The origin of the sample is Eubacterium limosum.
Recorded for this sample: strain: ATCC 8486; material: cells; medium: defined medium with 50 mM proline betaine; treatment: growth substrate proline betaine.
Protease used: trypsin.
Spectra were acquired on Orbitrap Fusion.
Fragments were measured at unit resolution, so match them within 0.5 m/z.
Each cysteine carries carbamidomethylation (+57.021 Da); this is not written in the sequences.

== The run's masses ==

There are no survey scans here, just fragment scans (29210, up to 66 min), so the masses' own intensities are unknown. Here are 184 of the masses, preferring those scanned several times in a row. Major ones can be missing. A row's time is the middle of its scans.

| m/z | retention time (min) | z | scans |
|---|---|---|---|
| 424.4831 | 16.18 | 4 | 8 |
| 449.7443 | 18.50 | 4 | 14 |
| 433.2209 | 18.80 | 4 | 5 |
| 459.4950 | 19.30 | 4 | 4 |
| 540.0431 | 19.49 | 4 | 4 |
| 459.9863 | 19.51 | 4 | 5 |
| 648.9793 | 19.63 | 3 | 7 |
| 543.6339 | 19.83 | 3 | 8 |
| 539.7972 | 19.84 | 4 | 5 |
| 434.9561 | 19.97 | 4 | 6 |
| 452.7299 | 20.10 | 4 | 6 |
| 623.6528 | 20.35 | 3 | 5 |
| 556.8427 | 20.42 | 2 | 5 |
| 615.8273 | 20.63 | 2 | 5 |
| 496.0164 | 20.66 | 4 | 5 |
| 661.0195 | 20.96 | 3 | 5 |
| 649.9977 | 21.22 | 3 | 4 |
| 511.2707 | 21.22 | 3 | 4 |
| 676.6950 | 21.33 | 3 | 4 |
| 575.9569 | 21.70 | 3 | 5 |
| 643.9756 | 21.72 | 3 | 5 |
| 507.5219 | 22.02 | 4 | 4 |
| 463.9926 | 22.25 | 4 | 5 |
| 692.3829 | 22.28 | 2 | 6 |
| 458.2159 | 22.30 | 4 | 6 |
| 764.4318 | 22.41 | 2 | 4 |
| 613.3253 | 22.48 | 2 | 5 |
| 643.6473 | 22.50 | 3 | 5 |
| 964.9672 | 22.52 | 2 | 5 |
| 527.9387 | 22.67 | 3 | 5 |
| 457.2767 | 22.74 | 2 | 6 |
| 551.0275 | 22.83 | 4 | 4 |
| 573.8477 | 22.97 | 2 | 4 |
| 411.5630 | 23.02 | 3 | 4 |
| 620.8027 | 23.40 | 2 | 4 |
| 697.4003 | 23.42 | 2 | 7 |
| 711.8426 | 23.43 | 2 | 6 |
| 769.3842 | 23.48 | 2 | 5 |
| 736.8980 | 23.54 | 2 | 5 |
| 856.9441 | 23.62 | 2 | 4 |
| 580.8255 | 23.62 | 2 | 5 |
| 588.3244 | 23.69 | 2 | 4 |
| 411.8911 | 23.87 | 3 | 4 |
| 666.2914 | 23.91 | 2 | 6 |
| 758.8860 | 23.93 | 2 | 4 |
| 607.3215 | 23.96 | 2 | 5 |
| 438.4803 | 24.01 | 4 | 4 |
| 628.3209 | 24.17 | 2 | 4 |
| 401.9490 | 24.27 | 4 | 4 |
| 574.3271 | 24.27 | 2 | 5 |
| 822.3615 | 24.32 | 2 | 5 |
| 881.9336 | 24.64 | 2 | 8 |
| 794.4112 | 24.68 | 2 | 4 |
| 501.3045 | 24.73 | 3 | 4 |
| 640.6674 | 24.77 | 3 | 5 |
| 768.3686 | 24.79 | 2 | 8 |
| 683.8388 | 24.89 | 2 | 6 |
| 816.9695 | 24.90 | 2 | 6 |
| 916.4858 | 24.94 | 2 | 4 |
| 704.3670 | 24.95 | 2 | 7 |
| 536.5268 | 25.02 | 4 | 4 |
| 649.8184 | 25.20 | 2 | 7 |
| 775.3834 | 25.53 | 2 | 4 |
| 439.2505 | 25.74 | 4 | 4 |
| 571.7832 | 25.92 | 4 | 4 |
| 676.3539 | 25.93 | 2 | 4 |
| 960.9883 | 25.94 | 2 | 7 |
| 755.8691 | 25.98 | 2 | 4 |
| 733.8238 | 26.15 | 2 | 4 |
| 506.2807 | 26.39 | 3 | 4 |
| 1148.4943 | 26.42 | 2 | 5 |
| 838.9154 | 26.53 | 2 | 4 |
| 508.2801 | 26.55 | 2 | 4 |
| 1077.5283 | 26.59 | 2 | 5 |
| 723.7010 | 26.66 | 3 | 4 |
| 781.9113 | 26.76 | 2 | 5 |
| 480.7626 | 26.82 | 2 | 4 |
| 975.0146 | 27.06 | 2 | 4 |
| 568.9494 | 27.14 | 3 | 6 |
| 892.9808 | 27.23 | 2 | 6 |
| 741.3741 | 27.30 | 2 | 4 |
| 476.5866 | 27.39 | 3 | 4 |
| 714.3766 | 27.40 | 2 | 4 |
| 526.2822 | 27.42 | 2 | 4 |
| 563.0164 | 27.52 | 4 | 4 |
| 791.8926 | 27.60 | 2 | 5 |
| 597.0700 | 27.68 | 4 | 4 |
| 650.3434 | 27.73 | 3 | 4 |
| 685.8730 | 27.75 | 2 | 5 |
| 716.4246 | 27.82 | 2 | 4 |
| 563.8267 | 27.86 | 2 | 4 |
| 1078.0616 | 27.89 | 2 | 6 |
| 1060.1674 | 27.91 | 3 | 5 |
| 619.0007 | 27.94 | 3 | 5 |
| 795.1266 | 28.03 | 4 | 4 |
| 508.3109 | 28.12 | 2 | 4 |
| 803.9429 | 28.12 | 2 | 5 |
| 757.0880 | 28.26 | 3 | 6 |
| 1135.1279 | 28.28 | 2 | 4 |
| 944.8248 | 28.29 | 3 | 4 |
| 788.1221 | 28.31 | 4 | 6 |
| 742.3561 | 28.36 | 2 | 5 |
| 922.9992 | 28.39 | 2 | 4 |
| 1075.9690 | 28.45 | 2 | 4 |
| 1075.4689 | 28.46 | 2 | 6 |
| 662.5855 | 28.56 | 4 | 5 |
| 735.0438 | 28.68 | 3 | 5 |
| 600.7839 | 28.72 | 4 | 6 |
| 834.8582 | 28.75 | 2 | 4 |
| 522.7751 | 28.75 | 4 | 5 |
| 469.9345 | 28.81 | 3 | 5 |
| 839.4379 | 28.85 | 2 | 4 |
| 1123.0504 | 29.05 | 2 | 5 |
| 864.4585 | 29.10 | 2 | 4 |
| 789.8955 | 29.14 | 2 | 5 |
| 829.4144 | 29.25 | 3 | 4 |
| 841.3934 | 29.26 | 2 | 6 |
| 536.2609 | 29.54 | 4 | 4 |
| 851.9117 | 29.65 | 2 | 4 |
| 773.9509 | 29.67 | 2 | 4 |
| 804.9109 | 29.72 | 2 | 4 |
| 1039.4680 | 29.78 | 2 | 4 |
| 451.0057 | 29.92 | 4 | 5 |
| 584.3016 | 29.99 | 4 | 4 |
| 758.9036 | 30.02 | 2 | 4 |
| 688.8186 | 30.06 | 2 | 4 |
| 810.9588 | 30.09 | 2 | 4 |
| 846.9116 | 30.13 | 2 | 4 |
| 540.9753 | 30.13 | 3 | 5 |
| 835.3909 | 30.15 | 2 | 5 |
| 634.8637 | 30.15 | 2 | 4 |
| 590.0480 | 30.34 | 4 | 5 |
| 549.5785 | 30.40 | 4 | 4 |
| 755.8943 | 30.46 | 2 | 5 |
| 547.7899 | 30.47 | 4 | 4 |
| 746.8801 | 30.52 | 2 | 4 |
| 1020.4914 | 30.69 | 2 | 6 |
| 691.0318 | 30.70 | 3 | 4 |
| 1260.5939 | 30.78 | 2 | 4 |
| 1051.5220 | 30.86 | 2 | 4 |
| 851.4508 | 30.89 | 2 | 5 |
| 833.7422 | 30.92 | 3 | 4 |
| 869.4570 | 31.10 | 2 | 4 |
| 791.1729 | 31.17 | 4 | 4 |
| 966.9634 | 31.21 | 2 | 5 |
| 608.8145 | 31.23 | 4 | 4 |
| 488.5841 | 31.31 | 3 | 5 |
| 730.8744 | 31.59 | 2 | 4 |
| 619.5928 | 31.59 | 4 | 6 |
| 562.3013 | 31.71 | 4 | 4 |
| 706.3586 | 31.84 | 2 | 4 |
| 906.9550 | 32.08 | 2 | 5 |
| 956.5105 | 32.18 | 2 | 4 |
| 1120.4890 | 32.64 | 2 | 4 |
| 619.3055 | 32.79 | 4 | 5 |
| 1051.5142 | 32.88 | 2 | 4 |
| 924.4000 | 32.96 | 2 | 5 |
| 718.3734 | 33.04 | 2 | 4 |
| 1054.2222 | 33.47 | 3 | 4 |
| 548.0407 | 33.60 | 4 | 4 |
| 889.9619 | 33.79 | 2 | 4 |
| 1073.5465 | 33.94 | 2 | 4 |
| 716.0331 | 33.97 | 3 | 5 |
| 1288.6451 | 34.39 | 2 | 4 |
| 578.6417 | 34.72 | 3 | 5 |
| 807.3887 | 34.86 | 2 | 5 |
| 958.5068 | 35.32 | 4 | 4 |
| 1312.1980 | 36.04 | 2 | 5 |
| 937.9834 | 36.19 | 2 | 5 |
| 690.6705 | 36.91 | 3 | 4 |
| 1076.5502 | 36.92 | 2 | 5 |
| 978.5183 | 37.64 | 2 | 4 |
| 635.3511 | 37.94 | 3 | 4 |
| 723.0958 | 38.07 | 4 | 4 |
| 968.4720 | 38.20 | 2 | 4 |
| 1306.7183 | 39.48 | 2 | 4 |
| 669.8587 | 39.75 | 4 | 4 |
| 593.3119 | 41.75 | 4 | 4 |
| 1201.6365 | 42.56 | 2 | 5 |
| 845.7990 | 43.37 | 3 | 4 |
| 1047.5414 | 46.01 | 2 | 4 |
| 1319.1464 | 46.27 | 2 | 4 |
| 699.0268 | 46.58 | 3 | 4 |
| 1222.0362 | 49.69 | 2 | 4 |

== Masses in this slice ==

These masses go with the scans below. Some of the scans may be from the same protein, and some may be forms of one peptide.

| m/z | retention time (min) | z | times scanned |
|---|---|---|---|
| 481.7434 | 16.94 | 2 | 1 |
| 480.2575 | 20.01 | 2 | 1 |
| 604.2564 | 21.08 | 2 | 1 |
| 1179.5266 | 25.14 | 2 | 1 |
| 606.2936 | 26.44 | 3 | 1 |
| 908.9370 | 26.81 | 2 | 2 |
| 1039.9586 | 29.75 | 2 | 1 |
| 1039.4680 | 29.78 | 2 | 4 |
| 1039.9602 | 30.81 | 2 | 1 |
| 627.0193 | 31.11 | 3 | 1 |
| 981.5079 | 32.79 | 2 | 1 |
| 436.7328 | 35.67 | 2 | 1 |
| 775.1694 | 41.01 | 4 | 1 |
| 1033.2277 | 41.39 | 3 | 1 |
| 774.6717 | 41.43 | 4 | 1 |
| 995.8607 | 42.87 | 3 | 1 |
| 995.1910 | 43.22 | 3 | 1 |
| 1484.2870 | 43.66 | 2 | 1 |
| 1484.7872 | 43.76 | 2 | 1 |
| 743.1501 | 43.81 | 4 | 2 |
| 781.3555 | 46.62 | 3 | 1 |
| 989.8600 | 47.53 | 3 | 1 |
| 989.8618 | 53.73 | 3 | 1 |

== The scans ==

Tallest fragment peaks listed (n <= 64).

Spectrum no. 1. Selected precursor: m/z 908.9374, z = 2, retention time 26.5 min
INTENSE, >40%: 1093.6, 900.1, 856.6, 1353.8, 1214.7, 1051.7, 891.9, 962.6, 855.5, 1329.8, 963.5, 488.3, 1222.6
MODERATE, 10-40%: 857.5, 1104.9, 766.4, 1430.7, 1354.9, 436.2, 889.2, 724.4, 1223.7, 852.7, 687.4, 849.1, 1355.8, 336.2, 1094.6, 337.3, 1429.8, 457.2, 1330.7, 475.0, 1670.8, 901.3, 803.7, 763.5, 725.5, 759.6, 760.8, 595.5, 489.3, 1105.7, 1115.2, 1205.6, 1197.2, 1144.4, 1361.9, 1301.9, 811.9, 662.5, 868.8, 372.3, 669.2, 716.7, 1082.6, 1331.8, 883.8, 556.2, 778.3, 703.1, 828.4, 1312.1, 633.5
Assignment: LWTGHEMPVYDVQNK - almost certain
Source protein: Shikimate dehydrogenase (NADP(+)) (aroE, A0AAC9QVJ5)
Fragment matches: 488.3 y4, 766.4 y6, 962.6 y8, 1093.6 y9, 1222.6 y10, 759.6 y13++, 852.7 y14++, 595.5 b5, 724.4 b6, 855.5 b7, 1214.7 b10, 1329.8 b11, 1670.8 b14, 372.3 y3-NH3, 1205.6 y10-NH3, 900.1 precursor-H2O++, 489.3 y4 iso1, 963.5 y8 iso1, 1094.6 y9 iso1, 1223.7 y10 iso1, 1330.7 b11 iso1

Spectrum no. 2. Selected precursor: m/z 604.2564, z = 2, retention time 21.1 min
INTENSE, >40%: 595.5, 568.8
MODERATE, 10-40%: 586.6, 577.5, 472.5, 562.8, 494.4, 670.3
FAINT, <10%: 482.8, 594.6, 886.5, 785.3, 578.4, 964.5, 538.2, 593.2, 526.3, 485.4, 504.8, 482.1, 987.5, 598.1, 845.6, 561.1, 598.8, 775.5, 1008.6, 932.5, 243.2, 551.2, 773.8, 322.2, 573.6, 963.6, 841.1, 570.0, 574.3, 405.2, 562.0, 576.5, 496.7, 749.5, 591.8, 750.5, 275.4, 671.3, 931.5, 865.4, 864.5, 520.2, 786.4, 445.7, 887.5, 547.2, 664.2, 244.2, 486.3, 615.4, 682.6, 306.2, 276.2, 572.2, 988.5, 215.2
Assignment: GYTTDGSGYMR - almost certain
Source protein: Shikimate dehydrogenase (NADP(+)) (aroE, A0AAC9QVJ5)
Fragment matches: 306.2 y2, 526.3 y4, 670.3 y6, 785.3 y7, 886.5 y8, 987.5 y9, 494.4 y9++, 322.2 b3, 538.2 b5, 405.2 b4-H2O, 520.2 b5-H2O, 577.5 b6-H2O, 595.5 precursor-H2O++, 671.3 y6 iso1, 786.4 y7 iso1, 887.5 y8 iso1, 988.5 y9 iso1

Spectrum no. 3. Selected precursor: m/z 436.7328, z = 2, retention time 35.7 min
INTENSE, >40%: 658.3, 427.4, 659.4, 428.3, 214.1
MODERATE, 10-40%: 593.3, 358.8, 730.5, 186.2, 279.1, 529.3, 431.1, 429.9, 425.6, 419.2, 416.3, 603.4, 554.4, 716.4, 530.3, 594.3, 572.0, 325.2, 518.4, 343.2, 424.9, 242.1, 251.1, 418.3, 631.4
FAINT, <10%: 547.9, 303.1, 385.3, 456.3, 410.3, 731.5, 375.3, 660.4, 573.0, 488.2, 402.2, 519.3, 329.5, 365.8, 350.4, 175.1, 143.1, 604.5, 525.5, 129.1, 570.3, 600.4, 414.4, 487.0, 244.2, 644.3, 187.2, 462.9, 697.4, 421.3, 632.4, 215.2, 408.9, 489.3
Assignment: GVLDGGAQR - almost certain
Source protein: Glyceraldehyde-3-phosphate dehydrogenase (gap, A0AAC9QQJ1)
Fragment matches: 175.1 y1, 303.1 y2, 488.2 y5, 603.4 y6, 716.4 y7, 358.8 y7++, 385.3 b4, 570.3 b7, 129.1 a2, 242.1 a3, 427.4 precursor-H2O++, 604.5 y6 iso1

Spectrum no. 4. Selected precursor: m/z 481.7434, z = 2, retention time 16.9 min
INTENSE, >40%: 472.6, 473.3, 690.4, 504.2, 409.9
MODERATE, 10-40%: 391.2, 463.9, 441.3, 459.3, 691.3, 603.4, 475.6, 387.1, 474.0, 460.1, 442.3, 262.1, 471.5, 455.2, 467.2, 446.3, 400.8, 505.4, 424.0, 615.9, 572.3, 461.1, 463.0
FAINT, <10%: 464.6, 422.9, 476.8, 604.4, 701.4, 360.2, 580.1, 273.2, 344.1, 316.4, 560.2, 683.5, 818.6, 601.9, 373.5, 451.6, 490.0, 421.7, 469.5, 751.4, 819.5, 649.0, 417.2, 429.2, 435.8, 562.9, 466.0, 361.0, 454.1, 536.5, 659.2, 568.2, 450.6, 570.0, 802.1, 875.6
Assignment: SGQSVIEDK - almost certain
Source protein: Shikimate dehydrogenase (NADP(+)) (aroE, A0AAC9QVJ5)
Fragment matches: 262.1 y2, 391.2 y3, 504.2 y4, 603.4 y5, 690.4 y6, 409.9 y7++, 875.6 y8, 273.2 b3, 360.2 b4, 459.3 b5, 572.3 b6, 701.4 b7, 472.6 precursor-H2O++, 505.4 y4 iso1, 604.4 y5 iso1, 691.3 y6 iso1

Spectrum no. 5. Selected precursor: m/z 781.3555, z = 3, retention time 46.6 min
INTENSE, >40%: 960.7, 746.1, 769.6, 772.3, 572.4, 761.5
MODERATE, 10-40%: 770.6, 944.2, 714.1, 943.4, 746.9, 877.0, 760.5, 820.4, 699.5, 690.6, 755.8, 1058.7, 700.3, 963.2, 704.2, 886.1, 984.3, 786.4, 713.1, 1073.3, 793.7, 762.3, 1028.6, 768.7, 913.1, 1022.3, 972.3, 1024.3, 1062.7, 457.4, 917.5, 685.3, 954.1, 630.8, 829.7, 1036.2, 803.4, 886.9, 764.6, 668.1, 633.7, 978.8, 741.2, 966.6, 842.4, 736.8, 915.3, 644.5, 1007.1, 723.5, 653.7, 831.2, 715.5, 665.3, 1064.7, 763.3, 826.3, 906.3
Assignment: GYMTTVHAYTGDQMTLDGPQR - highly likely
Source protein: Glyceraldehyde-3-phosphate dehydrogenase (gap, A0AAC9QQJ1)
Fragment matches: 457.4 y4, 572.4 y5, 685.3 y6, 786.4 y7, 917.5 y8, 943.4 b17++, 772.3 b7-H2O, 886.1 b16++ or y16-H2O++

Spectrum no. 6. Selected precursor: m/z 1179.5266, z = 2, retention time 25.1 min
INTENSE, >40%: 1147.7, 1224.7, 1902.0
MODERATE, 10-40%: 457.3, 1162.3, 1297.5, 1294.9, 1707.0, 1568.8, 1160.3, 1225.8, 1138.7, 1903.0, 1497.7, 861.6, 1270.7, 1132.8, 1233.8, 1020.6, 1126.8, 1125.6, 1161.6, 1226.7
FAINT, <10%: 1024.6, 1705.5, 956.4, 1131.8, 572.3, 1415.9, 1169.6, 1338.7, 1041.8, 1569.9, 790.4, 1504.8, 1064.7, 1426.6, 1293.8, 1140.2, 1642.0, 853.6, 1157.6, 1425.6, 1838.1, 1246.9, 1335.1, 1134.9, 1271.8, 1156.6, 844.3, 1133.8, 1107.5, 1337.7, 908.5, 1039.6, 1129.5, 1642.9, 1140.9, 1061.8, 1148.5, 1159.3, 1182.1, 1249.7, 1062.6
Assignment: GYMTTVHAYTGDQM(ox)TLDGPQR - almost certain
Source protein: Glyceraldehyde-3-phosphate dehydrogenase (gap, A0AAC9QQJ1)
Fragment matches: 457.3 y4, 572.3 y5, 1061.8 y9, 1233.8 y11, 1497.7 y13, 1568.8 y14, 853.6 y15++, 790.4 b7, 861.6 b8, 1024.6 b9, 1125.6 b10, 1297.5 b12, 1425.6 b13, 1902.0 b17, 1107.5 b10-H2O, 1426.6 b13 iso1, 1569.9 y14 iso1, 1903.0 b17 iso1

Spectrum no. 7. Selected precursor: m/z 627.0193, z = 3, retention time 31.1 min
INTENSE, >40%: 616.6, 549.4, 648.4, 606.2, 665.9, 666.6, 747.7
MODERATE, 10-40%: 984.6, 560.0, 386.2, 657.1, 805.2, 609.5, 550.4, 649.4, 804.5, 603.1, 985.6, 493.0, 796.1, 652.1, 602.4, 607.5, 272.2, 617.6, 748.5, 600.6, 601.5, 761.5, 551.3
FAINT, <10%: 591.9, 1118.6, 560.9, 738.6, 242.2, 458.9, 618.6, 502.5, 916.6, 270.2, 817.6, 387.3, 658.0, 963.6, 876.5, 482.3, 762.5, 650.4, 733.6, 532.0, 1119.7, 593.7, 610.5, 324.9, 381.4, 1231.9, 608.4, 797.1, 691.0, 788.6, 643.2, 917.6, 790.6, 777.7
Assignment: SLLHPGLVVSDIVYNPR - almost certain
Source protein: Shikimate dehydrogenase (NADP(+)) (aroE, A0AAC9QVJ5)
Fragment matches: 272.2 y2, 386.2 y3, 549.4 y4, 648.4 y5, 324.9 y5++, 761.5 y6, 381.4 y6++, 876.5 y7, 963.6 y8, 482.3 y8++, 532.0 y9++, 666.6 y12++, 817.6 b8, 916.6 b9, 458.9 b9++, 502.5 b10++, 1118.6 b11, 560.0 b11++, 1231.9 b12, 616.6 b12++, 665.9 b13++, 747.7 b14++, 804.5 b15++, 607.5 b12-H2O++, 657.1 b13-H2O++, 738.6 b14-H2O++, 387.3 y3 iso1, 550.4 y4 iso1, 649.4 y5 iso1, 762.5 y6 iso1, 917.6 b9 iso1, 1119.7 b11 iso1

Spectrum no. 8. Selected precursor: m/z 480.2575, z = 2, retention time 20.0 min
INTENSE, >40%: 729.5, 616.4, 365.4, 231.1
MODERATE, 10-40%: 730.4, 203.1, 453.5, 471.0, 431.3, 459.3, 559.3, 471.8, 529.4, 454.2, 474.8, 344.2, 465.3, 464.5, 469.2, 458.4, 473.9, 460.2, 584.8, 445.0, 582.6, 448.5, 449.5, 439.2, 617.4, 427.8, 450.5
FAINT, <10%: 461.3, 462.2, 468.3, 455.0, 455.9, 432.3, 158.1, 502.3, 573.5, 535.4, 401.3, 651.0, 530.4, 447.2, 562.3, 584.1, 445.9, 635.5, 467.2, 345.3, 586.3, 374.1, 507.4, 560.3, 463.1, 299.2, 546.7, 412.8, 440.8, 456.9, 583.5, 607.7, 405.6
Assignment: MVLGGAGGAAR - almost certain
Source protein: Shikimate dehydrogenase (NADP(+)) (aroE, A0AAC9QVJ5)
Fragment matches: 374.1 y4, 431.3 y5, 502.3 y6, 559.3 y7, 616.4 y8, 729.5 y9, 365.4 y9++, 231.1 b2, 344.2 b3, 401.3 b4, 458.4 b5, 529.4 b6, 586.3 b7, 158.1 y1-NH3, 299.2 y3-H2O, 203.1 a2, 471.0 precursor-H2O++, 432.3 y5 iso1, 530.4 b6 iso1, 560.3 y7 iso1, 617.4 y8 iso1, 730.4 y9 iso1

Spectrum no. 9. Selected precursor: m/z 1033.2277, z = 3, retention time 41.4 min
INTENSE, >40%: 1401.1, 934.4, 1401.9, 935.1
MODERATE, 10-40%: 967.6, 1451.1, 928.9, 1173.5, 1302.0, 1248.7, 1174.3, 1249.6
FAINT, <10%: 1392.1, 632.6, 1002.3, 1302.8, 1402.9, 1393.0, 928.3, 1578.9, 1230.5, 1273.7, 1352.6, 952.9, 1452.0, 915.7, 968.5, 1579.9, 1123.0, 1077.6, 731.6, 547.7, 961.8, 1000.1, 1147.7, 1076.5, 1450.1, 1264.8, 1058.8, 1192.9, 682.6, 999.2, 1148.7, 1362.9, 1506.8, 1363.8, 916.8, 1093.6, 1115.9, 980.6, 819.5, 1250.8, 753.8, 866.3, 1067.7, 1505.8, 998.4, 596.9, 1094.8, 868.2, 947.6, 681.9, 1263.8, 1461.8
Assignment: VPVPTGSLTQLVAVVEGTVTAEQVNEAMKK selected as M+2 - about even / VPVPTGSLTQLVAVVEGTVTAEQ(deam)VNEAMKK selected as M+1 - less likely / VPVPTGSLTQLVAVVEGTVTAEQVN(deam)EAMKK selected as M+1 - less likely
A deamidated peptide is hard to tell from a heavier isotope of the unmodified one.
Source protein: Glyceraldehyde-3-phosphate dehydrogenase (gap, A0AAC9QQJ1)
Fragment matches under the best match: 819.5 y7, 947.6 y8, 1076.5 y9, 1147.7 y10, 1248.7 y11, 1505.8 y14, 1002.3 y19++, 1058.8 y20++, 1173.5 y22++, 1302.0 y25++, 1401.1 y27++, 934.4 y27+++, 967.6 y28+++, 980.6 b10, 1093.6 b11, 1192.9 b12, 1263.8 b13, 632.6 b13++, 1362.9 b14, 1461.8 b15, 731.6 b15++, 1392.1 y27-H2O++ or y27-NH3++, 1094.8 b11 iso1, 1148.7 y10 iso1, 1249.6 y11 iso1, 1363.8 b14 iso1

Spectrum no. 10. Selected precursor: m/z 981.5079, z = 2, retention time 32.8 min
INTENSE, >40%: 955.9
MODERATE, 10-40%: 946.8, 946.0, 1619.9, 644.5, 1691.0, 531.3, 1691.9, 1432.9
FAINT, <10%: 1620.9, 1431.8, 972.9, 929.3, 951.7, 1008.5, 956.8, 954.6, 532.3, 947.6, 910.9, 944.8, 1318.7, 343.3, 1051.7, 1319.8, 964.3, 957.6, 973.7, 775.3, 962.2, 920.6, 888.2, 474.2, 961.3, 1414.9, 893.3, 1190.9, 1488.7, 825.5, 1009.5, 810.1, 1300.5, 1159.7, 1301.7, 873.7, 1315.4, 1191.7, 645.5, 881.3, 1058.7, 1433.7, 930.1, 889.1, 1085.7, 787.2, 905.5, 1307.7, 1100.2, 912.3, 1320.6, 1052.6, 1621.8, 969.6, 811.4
Assignment: ALESAALFTNATQIGMAPR - almost certain
Source protein: Shikimate dehydrogenase (NADP(+)) (aroE, A0AAC9QVJ5)
Fragment matches: 343.3 y3, 474.2 y4, 531.3 y5, 644.5 y6, 873.7 y8, 1058.7 y10, 1159.7 y11, 946.0 y18++, 1318.7 b13, 1431.8 b14, 1619.9 b16, 1691.0 b17, 645.5 y6 iso1, 1319.8 b13 iso1, 1432.9 b14 iso1, 1620.9 b16 iso1, 1691.9 b17 iso1

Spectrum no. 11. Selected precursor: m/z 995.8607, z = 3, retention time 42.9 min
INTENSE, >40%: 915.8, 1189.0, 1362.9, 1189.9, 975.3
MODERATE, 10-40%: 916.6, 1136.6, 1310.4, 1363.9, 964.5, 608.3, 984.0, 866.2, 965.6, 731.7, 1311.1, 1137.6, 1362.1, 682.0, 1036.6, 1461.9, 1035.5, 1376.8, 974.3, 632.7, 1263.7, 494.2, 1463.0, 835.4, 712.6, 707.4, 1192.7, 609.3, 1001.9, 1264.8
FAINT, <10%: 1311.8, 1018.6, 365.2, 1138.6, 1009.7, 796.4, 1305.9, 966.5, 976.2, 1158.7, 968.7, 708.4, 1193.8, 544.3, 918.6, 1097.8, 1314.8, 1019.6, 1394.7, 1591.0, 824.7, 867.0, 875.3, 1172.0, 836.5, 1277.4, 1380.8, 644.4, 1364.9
Assignment: VPVPTGSLTQLVAVVEGTVTAEQVNEAM(ox)K selected as M+2 - almost certain
Source protein: Glyceraldehyde-3-phosphate dehydrogenase (gap, A0AAC9QQJ1)
Fragment matches: 365.2 y3, 494.2 y4, 608.3 y5, 707.4 y6, 835.4 y7, 964.5 y8, 1035.5 y9, 1136.6 y10, 1192.7 b12, 1263.7 b13, 1362.9 b14, 682.0 b14++, 1461.9 b15, 731.7 b15++, 1591.0 b16, 796.4 b16++, 975.3 b20++, 1189.0 b24++, 1310.4 b26++, 1018.6 y9-NH3, 866.2 b18-H2O++, 915.8 b19-H2O++, 836.5 y7 iso1, 1019.6 y9-NH3 iso1, 1137.6 y10 iso1, 1193.8 b12 iso1, 1264.8 b13 iso1, 1363.9 b14 iso1, 1463.0 b15 iso1

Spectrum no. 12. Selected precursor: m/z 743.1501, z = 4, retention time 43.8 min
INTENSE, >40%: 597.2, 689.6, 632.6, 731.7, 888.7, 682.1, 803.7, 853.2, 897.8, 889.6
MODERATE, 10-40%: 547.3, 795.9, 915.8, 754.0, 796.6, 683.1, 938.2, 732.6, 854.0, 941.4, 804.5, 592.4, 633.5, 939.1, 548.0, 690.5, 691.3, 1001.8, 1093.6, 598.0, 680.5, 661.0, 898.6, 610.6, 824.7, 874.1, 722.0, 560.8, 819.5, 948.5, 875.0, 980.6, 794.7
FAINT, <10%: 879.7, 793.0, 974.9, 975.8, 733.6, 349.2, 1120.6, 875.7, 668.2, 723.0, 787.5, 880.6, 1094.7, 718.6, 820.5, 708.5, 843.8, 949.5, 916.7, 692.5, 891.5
Assignment: VPVPTGSLTQLVAVVEGTVTAEQVNEAMK selected as M+2 - almost certain
Source protein: Glyceraldehyde-3-phosphate dehydrogenase (gap, A0AAC9QQJ1)
Fragment matches: 349.2 y3, 592.4 y5, 819.5 y7, 948.5 y8, 1120.6 y10, 560.8 y10++, 661.0 y12++, 689.6 y13++, 754.0 y14++, 803.7 y15++, 853.2 y16++, 888.7 y17++, 938.2 y18++, 980.6 b10, 1093.6 b11, 682.1 b14++, 731.7 b15++, 795.9 b16++, 824.7 b17++, 843.8 y16-H2O++, 915.8 b19-H2O++, 949.5 y8 iso1, 1094.7 b11 iso1

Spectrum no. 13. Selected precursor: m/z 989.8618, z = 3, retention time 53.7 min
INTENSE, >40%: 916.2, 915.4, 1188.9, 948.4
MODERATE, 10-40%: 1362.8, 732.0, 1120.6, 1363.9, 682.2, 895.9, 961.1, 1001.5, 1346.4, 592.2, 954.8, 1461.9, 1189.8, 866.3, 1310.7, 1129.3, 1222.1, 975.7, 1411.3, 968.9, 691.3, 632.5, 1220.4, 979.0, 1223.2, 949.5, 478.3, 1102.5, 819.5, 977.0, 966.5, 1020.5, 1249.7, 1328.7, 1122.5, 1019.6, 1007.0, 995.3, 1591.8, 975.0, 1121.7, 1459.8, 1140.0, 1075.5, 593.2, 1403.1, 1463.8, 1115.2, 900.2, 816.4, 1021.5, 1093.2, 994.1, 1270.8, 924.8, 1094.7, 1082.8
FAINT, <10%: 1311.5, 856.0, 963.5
Assignment: VPVPTGSLTQLVAVVEGTVTAEQVNEAMK - highly likely
Source protein: Glyceraldehyde-3-phosphate dehydrogenase (gap, A0AAC9QQJ1)
Fragment matches: 478.3 y4, 592.2 y5, 691.3 y6, 819.5 y7, 948.4 y8, 1019.6 y9, 1120.6 y10, 1362.8 b14, 682.2 b14++, 1461.9 b15, 924.8 b19++, 975.0 b20++, 1188.9 b24++, 1310.7 b26++, 1411.3 b28++, 1102.5 y10-H2O, 963.5 b10-NH3, 915.4 b19-H2O++, 1001.5 y9-H2O or b21-H2O++, 593.2 y5 iso1, 949.5 y8 iso1, 1121.7 y10 iso1, 1363.9 b14 iso1

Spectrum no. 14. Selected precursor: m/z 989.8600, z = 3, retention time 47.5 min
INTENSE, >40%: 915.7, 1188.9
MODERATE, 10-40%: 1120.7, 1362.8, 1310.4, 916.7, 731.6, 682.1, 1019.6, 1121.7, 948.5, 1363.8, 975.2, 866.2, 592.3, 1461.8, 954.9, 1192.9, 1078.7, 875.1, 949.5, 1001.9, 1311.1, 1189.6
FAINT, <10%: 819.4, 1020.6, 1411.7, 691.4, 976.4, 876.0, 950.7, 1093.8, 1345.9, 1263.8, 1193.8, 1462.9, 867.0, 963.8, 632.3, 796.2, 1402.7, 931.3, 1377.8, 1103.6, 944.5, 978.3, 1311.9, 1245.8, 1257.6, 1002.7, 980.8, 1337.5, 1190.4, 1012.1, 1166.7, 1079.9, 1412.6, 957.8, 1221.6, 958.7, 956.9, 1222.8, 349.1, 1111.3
The same precursor as scan 13, but 6 min earlier. Recurring here: scan 13's b26++, b28++, y5, y6, y7, y8, y9 and y10.
Assignment: VPVPTGSLTQLVAVVEGTVTAEQVNEAMK - almost certain
Source protein: Glyceraldehyde-3-phosphate dehydrogenase (gap, A0AAC9QQJ1)
Fragment matches: 349.1 y3, 592.3 y5, 691.4 y6, 819.4 y7, 948.5 y8, 1019.6 y9, 1120.7 y10, 1192.9 b12, 1263.8 b13, 1362.8 b14, 682.1 b14++, 1461.8 b15, 731.6 b15++, 796.2 b16++, 875.1 b18++, 975.2 b20++, 1188.9 b24++, 1310.4 b26++, 1345.9 b27++, 1411.7 b28++, 1103.6 y10-NH3, 866.2 b18-H2O++, 915.7 b19-H2O++, 949.5 y8 iso1, 1020.6 y9 iso1, 1121.7 y10 iso1, 1193.8 b12 iso1, 1363.8 b14 iso1, 1462.9 b15 iso1

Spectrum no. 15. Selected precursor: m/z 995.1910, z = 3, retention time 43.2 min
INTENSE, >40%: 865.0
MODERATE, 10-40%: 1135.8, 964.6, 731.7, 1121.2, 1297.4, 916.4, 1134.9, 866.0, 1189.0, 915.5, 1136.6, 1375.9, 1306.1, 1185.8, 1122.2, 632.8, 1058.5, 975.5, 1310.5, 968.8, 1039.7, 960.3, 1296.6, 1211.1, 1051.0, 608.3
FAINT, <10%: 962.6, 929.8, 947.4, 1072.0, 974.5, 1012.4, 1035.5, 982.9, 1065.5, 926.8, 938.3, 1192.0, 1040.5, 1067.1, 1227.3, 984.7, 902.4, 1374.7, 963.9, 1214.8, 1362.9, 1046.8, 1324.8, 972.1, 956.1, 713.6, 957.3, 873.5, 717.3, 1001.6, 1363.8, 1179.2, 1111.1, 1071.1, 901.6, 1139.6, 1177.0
Compared with scan 13, the neutral mass is about 15.99 Da heavier. Shared peaks include scan 13's b14, b24++ and b26++. Moved by the same mass: scan 13's y5 to 608.3, y8 to 964.6, y9 to 1035.5.
Assignment: VPVPTGSLTQLVAVVEGTVTAEQVNEAM(ox)K - about even
Source protein: Glyceraldehyde-3-phosphate dehydrogenase (gap, A0AAC9QQJ1), if the peptide is right
Fragment matches: 608.3 y5, 964.6 y8, 1035.5 y9, 1296.6 y25++, 1362.9 b14, 731.7 b15++, 1189.0 b24++, 1310.5 b26++, 947.4 y8-NH3, 962.6 b10-H2O, 1001.6 b21-H2O++, 1363.8 b14 iso1

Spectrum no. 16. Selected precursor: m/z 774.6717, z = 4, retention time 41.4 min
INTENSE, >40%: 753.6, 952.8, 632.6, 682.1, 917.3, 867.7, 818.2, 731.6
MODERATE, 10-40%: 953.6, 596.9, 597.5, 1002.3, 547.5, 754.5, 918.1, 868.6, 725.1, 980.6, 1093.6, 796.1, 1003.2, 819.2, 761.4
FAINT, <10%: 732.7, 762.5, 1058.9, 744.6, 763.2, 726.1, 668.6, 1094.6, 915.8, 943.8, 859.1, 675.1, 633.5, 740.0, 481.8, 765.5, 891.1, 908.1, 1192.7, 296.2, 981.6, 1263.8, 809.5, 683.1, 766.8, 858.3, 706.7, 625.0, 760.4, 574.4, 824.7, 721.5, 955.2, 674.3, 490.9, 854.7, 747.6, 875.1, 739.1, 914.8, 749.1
Compared with scan 14, this peptide measures about 128.10 Da heavier. The peaks in common include that scan's b12, b13, b14++, b15++, b16++ and b18++.
Assignment: VPVPTGSLTQLVAVVEGTVTAEQVNEAMKK - highly likely
Source protein: Glyceraldehyde-3-phosphate dehydrogenase (gap, A0AAC9QQJ1)
Fragment matches: 574.4 y10++, 625.0 y11++, 725.1 y13++, 753.6 y14++, 818.2 y15++, 867.7 y16++, 917.3 y17++, 952.8 y18++, 1002.3 y19++, 1058.9 y20++, 296.2 b3, 980.6 b10, 1093.6 b11, 547.5 b11++, 1192.7 b12, 596.9 b12++, 1263.8 b13, 632.6 b13++, 682.1 b14++, 731.6 b15++, 796.1 b16++, 875.1 b18++, 981.6 b10 iso1, 1094.6 b11 iso1

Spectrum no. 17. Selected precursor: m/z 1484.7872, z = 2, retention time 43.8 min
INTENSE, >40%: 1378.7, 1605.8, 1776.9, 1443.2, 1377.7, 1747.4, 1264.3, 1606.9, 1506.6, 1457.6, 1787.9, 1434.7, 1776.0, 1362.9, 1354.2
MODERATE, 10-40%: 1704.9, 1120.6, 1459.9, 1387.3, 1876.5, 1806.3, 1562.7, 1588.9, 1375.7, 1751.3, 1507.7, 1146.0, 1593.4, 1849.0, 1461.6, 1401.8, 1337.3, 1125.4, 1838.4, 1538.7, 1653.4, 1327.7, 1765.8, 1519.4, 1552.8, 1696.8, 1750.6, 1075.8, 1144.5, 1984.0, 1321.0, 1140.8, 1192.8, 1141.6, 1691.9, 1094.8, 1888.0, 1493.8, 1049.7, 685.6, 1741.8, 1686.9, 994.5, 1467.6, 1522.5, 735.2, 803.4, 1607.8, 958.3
Assignment: VPVPTGSLTQLVAVVEGTVTAEQVNEAMK selected as M+1 - highly likely
Source protein: Glyceraldehyde-3-phosphate dehydrogenase (gap, A0AAC9QQJ1)
Fragment matches: 1120.6 y10, 1377.7 y13, 1506.6 y14, 1605.8 y15, 803.4 y15++, 1704.9 y16, 1776.0 y17, 1434.7 y28++, 1192.8 b12, 1362.9 b14, 1686.9 y16-H2O, 1049.7 y20-H2O++, 1327.7 y26-H2O++, 1075.8 b11-H2O, 1507.7 y14 iso1, 1606.9 y15 iso1

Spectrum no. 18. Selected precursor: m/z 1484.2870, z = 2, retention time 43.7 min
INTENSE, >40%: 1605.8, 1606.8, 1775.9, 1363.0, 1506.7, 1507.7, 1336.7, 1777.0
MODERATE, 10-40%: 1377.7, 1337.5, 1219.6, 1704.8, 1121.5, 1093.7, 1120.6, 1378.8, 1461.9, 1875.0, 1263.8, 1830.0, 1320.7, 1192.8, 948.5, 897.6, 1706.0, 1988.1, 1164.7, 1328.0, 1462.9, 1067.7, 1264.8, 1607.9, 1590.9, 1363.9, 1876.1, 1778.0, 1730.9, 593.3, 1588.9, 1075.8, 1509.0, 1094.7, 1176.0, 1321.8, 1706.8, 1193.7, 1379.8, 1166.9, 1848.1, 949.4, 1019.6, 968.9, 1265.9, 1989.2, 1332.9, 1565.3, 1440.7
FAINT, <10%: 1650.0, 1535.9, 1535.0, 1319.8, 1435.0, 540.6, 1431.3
Same neutral mass as scan 14, in a different charge state, but 4 min earlier. Recurring here: scan 14's b12, b13, b14, b15, y8, y9 and y10.
Assignment: VPVPTGSLTQLVAVVEGTVTAEQVNEAMK - almost certain
Source protein: Glyceraldehyde-3-phosphate dehydrogenase (gap, A0AAC9QQJ1)
Fragment matches: 948.5 y8, 1019.6 y9, 1120.6 y10, 1219.6 y11, 1320.7 y12, 1377.7 y13, 1506.7 y14, 1605.8 y15, 1704.8 y16, 1775.9 y17, 1875.0 y18, 1988.1 y19, 1336.7 y26++, 1435.0 y28++, 1093.7 b11, 1192.8 b12, 1263.8 b13, 1363.0 b14, 1461.9 b15, 1590.9 b16, 1848.1 b19, 1075.8 b11-H2O, 1730.9 b18-H2O, 1164.7 a12, 949.4 y8 iso1, 1094.7 b11 iso1, 1193.7 b12 iso1, 1264.8 b13 iso1, 1321.8 y12 iso1, 1363.9 b14 iso1, 1378.8 y13 iso1, 1462.9 b15 iso1, 1507.7 y14 iso1, 1606.8 y15 iso1, 1706.0 y16 iso1, 1777.0 y17 iso1, 1876.1 y18 iso1, 1989.2 y19 iso1

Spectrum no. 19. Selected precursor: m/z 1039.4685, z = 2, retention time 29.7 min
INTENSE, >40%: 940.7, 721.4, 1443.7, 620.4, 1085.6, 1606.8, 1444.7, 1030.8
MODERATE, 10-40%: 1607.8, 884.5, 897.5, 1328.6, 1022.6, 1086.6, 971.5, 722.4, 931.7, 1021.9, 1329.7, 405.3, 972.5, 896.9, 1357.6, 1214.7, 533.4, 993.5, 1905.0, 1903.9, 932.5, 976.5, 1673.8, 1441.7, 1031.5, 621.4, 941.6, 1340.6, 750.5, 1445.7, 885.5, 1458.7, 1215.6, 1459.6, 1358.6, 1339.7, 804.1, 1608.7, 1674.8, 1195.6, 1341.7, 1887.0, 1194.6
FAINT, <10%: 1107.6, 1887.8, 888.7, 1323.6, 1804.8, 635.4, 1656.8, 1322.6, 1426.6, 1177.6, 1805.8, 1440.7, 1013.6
Assignment: VVSWYDNENSYTSQMVR - almost certain
Source protein: Glyceraldehyde-3-phosphate dehydrogenase (gap, A0AAC9QQJ1)
Fragment matches: 405.3 y3, 533.4 y4, 620.4 y5, 721.4 y6, 884.5 y7, 971.5 y8, 1085.6 y9, 1214.7 y10, 1328.6 y11, 1443.7 y12, 1606.8 y13, 804.1 y13++, 896.9 y14++, 940.7 y15++, 635.4 b5, 750.5 b6, 993.5 b8, 1107.6 b9, 1194.6 b10, 1357.6 b11, 1458.7 b12, 1673.8 b14, 1804.8 b15, 1903.9 b16, 1426.6 y12-NH3, 976.5 b8-NH3, 1177.6 b10-NH3, 1339.7 b11-H2O, 1340.6 b11-NH3, 1440.7 b12-H2O, 1441.7 b12-NH3, 1656.8 b14-NH3, 1030.8 precursor-H2O++, 621.4 y5 iso1, 885.5 y7 iso1, 972.5 y8 iso1, 1086.6 y9 iso1, 1215.6 y10 iso1, 1329.7 y11 iso1, 1341.7 b11-NH3 iso1, 1358.6 b11 iso1, 1444.7 y12 iso1, 1459.6 b12 iso1, 1607.8 y13 iso1, 1674.8 b14 iso1, 1805.8 b15 iso1, 1905.0 b16 iso1

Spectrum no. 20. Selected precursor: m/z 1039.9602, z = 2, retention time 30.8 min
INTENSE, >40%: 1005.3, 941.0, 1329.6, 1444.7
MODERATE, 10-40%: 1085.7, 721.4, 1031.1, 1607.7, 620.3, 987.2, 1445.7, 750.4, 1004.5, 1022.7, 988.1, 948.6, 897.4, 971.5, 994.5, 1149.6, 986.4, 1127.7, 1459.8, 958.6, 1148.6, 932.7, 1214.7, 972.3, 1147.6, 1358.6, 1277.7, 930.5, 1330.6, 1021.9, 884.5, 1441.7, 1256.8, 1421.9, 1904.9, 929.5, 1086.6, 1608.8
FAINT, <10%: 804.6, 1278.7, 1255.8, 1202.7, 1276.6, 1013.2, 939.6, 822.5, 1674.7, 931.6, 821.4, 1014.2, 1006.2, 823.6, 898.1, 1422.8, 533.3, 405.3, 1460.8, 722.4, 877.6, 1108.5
Compared with scan 19, this peptide measures about 0.98 Da heavier. The peaks in common include scan 19's y4, y5, y6, y7, y8, y9, y10 and y15++.
Assignment: VVSWYDN(deam)ENSYTSQMVR - almost certain
Source protein: Glyceraldehyde-3-phosphate dehydrogenase (gap, A0AAC9QQJ1)
Fragment matches: 405.3 y3, 533.3 y4, 620.3 y5, 721.4 y6, 884.5 y7, 971.5 y8, 1085.7 y9, 1214.7 y10, 1329.6 y11, 1444.7 y12, 1607.7 y13, 804.6 y13++, 897.4 y14++, 941.0 y15++, 750.4 b6, 994.5 b8, 1108.5 b9, 1358.6 b11, 1459.8 b12, 1674.7 b14, 1904.9 b16, 1441.7 b12-H2O, 1031.1 precursor-H2O++, 1086.6 y9 iso1, 1330.6 y11 iso1, 1445.7 y12 iso1, 1460.8 b12 iso1, 1608.8 y13 iso1

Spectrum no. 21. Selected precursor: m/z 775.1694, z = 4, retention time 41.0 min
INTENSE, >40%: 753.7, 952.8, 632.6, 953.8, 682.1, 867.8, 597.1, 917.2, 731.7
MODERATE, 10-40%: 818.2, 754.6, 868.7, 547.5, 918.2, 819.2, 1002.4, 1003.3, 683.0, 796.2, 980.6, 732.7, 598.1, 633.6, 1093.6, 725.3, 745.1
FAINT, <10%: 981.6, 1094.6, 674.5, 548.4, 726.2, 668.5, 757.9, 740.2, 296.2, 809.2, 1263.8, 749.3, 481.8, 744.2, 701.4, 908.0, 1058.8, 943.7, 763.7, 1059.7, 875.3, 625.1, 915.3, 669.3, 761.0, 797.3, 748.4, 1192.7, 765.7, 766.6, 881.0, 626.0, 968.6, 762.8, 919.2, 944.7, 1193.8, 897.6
Assignment: VPVPTGSLTQLVAVVEGTVTAEQVN(deam)EAMKK selected as M+1 - about even / VPVPTGSLTQLVAVVEGTVTAEQ(deam)VNEAMKK selected as M+1 - less likely
Source protein: Glyceraldehyde-3-phosphate dehydrogenase (gap, A0AAC9QQJ1)
Fragment matches under the best match: 725.3 y13++, 818.2 y15++, 867.8 y16++, 917.2 y17++, 952.8 y18++, 1002.4 y19++, 296.2 b3, 980.6 b10, 1093.6 b11, 547.5 b11++, 1192.7 b12, 597.1 b12++, 1263.8 b13, 682.1 b14++, 731.7 b15++, 796.2 b16++, 875.3 b18++, 981.6 b10 iso1, 1094.6 b11 iso1, 1193.8 b12 iso1

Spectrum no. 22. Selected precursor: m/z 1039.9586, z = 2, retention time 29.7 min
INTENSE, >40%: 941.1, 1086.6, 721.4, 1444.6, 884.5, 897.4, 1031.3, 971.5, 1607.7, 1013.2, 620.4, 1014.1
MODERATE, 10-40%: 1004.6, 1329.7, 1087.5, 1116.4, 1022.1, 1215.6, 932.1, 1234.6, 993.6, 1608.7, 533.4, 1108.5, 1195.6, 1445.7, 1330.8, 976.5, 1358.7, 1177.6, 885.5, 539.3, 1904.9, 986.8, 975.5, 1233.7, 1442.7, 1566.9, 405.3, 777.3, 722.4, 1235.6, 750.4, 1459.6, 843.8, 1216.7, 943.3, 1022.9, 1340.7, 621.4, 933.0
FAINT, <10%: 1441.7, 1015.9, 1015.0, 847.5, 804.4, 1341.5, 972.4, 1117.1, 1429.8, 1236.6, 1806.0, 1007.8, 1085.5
The same precursor as scan 20. A modification may sit on another residue here, which would move the fragments between the two sites. The peaks in common include scan 20's y7, y8, y11, y12, y13, y13++, y14++ and y15++.
Assignment: VVSWYDNEN(deam)SYTSQMVR - almost certain
Source protein: Glyceraldehyde-3-phosphate dehydrogenase (gap, A0AAC9QQJ1)
Fragment matches: 405.3 y3, 533.4 y4, 620.4 y5, 721.4 y6, 884.5 y7, 971.5 y8, 1086.6 y9, 1215.6 y10, 1329.7 y11, 1444.6 y12, 1607.7 y13, 804.4 y13++, 897.4 y14++, 941.1 y15++, 750.4 b6, 993.6 b8, 1108.5 b9, 1195.6 b10, 1358.7 b11, 1459.6 b12, 1904.9 b16, 932.1 y15-H2O++, 847.5 b7-NH3, 975.5 b8-H2O, 976.5 b8-NH3, 1177.6 b10-H2O, 1441.7 b12-H2O, 1442.7 b12-NH3, 1031.3 precursor-H2O++, 621.4 y5 iso1, 885.5 y7 iso1, 972.4 y8 iso1, 1087.5 y9 iso1, 1216.7 y10 iso1, 1330.8 y11 iso1, 1445.7 y12 iso1, 1608.7 y13 iso1

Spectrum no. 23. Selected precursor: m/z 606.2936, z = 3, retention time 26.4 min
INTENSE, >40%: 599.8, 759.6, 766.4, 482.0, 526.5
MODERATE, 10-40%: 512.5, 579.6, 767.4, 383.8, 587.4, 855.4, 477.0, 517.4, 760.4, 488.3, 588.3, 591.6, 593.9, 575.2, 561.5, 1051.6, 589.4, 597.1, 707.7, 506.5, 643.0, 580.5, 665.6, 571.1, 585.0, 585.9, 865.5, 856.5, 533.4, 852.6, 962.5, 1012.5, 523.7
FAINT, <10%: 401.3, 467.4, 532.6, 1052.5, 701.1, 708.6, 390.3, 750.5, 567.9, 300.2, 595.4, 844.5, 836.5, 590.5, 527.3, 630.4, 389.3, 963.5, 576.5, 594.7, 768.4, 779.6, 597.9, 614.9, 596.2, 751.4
The same neutral mass as scan 1, at another charge and at about the same time. Shared peaks include scan 1's b5, b7, y4, y6, y8, y13++ and y14++.
Assignment: LWTGHEMPVYDVQNK - almost certain
Source protein: Shikimate dehydrogenase (NADP(+)) (aroE, A0AAC9QVJ5)
Fragment matches: 389.3 y3, 488.3 y4, 766.4 y6, 383.8 y6++, 865.5 y7, 962.5 y8, 482.0 y8++, 759.6 y13++, 852.6 y14++, 300.2 b2, 401.3 b3, 595.4 b5, 855.4 b7, 477.0 b8++, 1051.6 b9, 526.5 b9++, 665.6 b11++, 517.4 b9-H2O++, 767.4 y6 iso1, 856.5 b7 iso1, 963.5 y8 iso1, 1052.5 b9 iso1

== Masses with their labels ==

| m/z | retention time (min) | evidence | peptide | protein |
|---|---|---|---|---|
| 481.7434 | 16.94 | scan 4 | SGQSVIEDK | aroE |
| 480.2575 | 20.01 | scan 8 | MVLGGAGGAAR | aroE |
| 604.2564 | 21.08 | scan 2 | GYTTDGSGYMR | aroE |
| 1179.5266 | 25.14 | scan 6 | GYMTTVHAYTGDQM(ox)TLDGPQR | gap |
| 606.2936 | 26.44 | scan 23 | LWTGHEMPVYDVQNK | aroE |
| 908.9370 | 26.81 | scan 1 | LWTGHEMPVYDVQNK | aroE |
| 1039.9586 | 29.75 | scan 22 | VVSWYDNEN(deam)SYTSQMVR | gap |
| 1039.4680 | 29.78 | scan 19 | VVSWYDNENSYTSQMVR | gap |
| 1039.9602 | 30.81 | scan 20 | VVSWYDN(deam)ENSYTSQMVR | gap |
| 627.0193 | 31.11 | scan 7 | SLLHPGLVVSDIVYNPR | aroE |
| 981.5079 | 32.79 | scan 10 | ALESAALFTNATQIGMAPR | aroE |
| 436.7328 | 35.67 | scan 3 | GVLDGGAQR | gap |
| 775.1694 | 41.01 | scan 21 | VPVPTGSLTQLVAVVEGTVTAEQVN(deam)EAMKK selected as M+1 (uncertain) | gap |
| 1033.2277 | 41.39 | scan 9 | VPVPTGSLTQLVAVVEGTVTAEQVNEAMKK selected as M+2 (uncertain) | gap |
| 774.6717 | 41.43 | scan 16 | VPVPTGSLTQLVAVVEGTVTAEQVNEAMKK | gap |
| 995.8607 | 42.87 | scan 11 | VPVPTGSLTQLVAVVEGTVTAEQVNEAM(ox)K selected as M+2 | gap |
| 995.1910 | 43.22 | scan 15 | VPVPTGSLTQLVAVVEGTVTAEQVNEAM(ox)K (uncertain) | gap, if the peptide is right |
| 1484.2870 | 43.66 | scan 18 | VPVPTGSLTQLVAVVEGTVTAEQVNEAMK | gap |
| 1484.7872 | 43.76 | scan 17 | VPVPTGSLTQLVAVVEGTVTAEQVNEAMK selected as M+1 | gap |
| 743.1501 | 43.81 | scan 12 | VPVPTGSLTQLVAVVEGTVTAEQVNEAMK selected as M+2 | gap |
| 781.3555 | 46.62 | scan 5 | GYMTTVHAYTGDQMTLDGPQR | gap |
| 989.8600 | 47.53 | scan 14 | VPVPTGSLTQLVAVVEGTVTAEQVNEAMK | gap |
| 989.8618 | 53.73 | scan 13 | VPVPTGSLTQLVAVVEGTVTAEQVNEAMK | gap |

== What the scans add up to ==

- Scans 1, 2, 4, 7, 8, 10 and 23: 6 peptides of Shikimate dehydrogenase (NADP(+)) (aroE, A0AAC9QVJ5). These scans cover residues 104-114, 128-138, 191-235 and 267-281 of its 284 residues.
- Scans 3, 5, 6, 9, 11, 12, 13, 14, 16, 17, 18, 19, 20, 21 and 22: 5 peptides of Glyceraldehyde-3-phosphate dehydrogenase (gap, A0AAC9QQJ1). These scans cover residues 174-194, 228-266 and 312-328 of its 337 residues. Scan 15 may belong here too.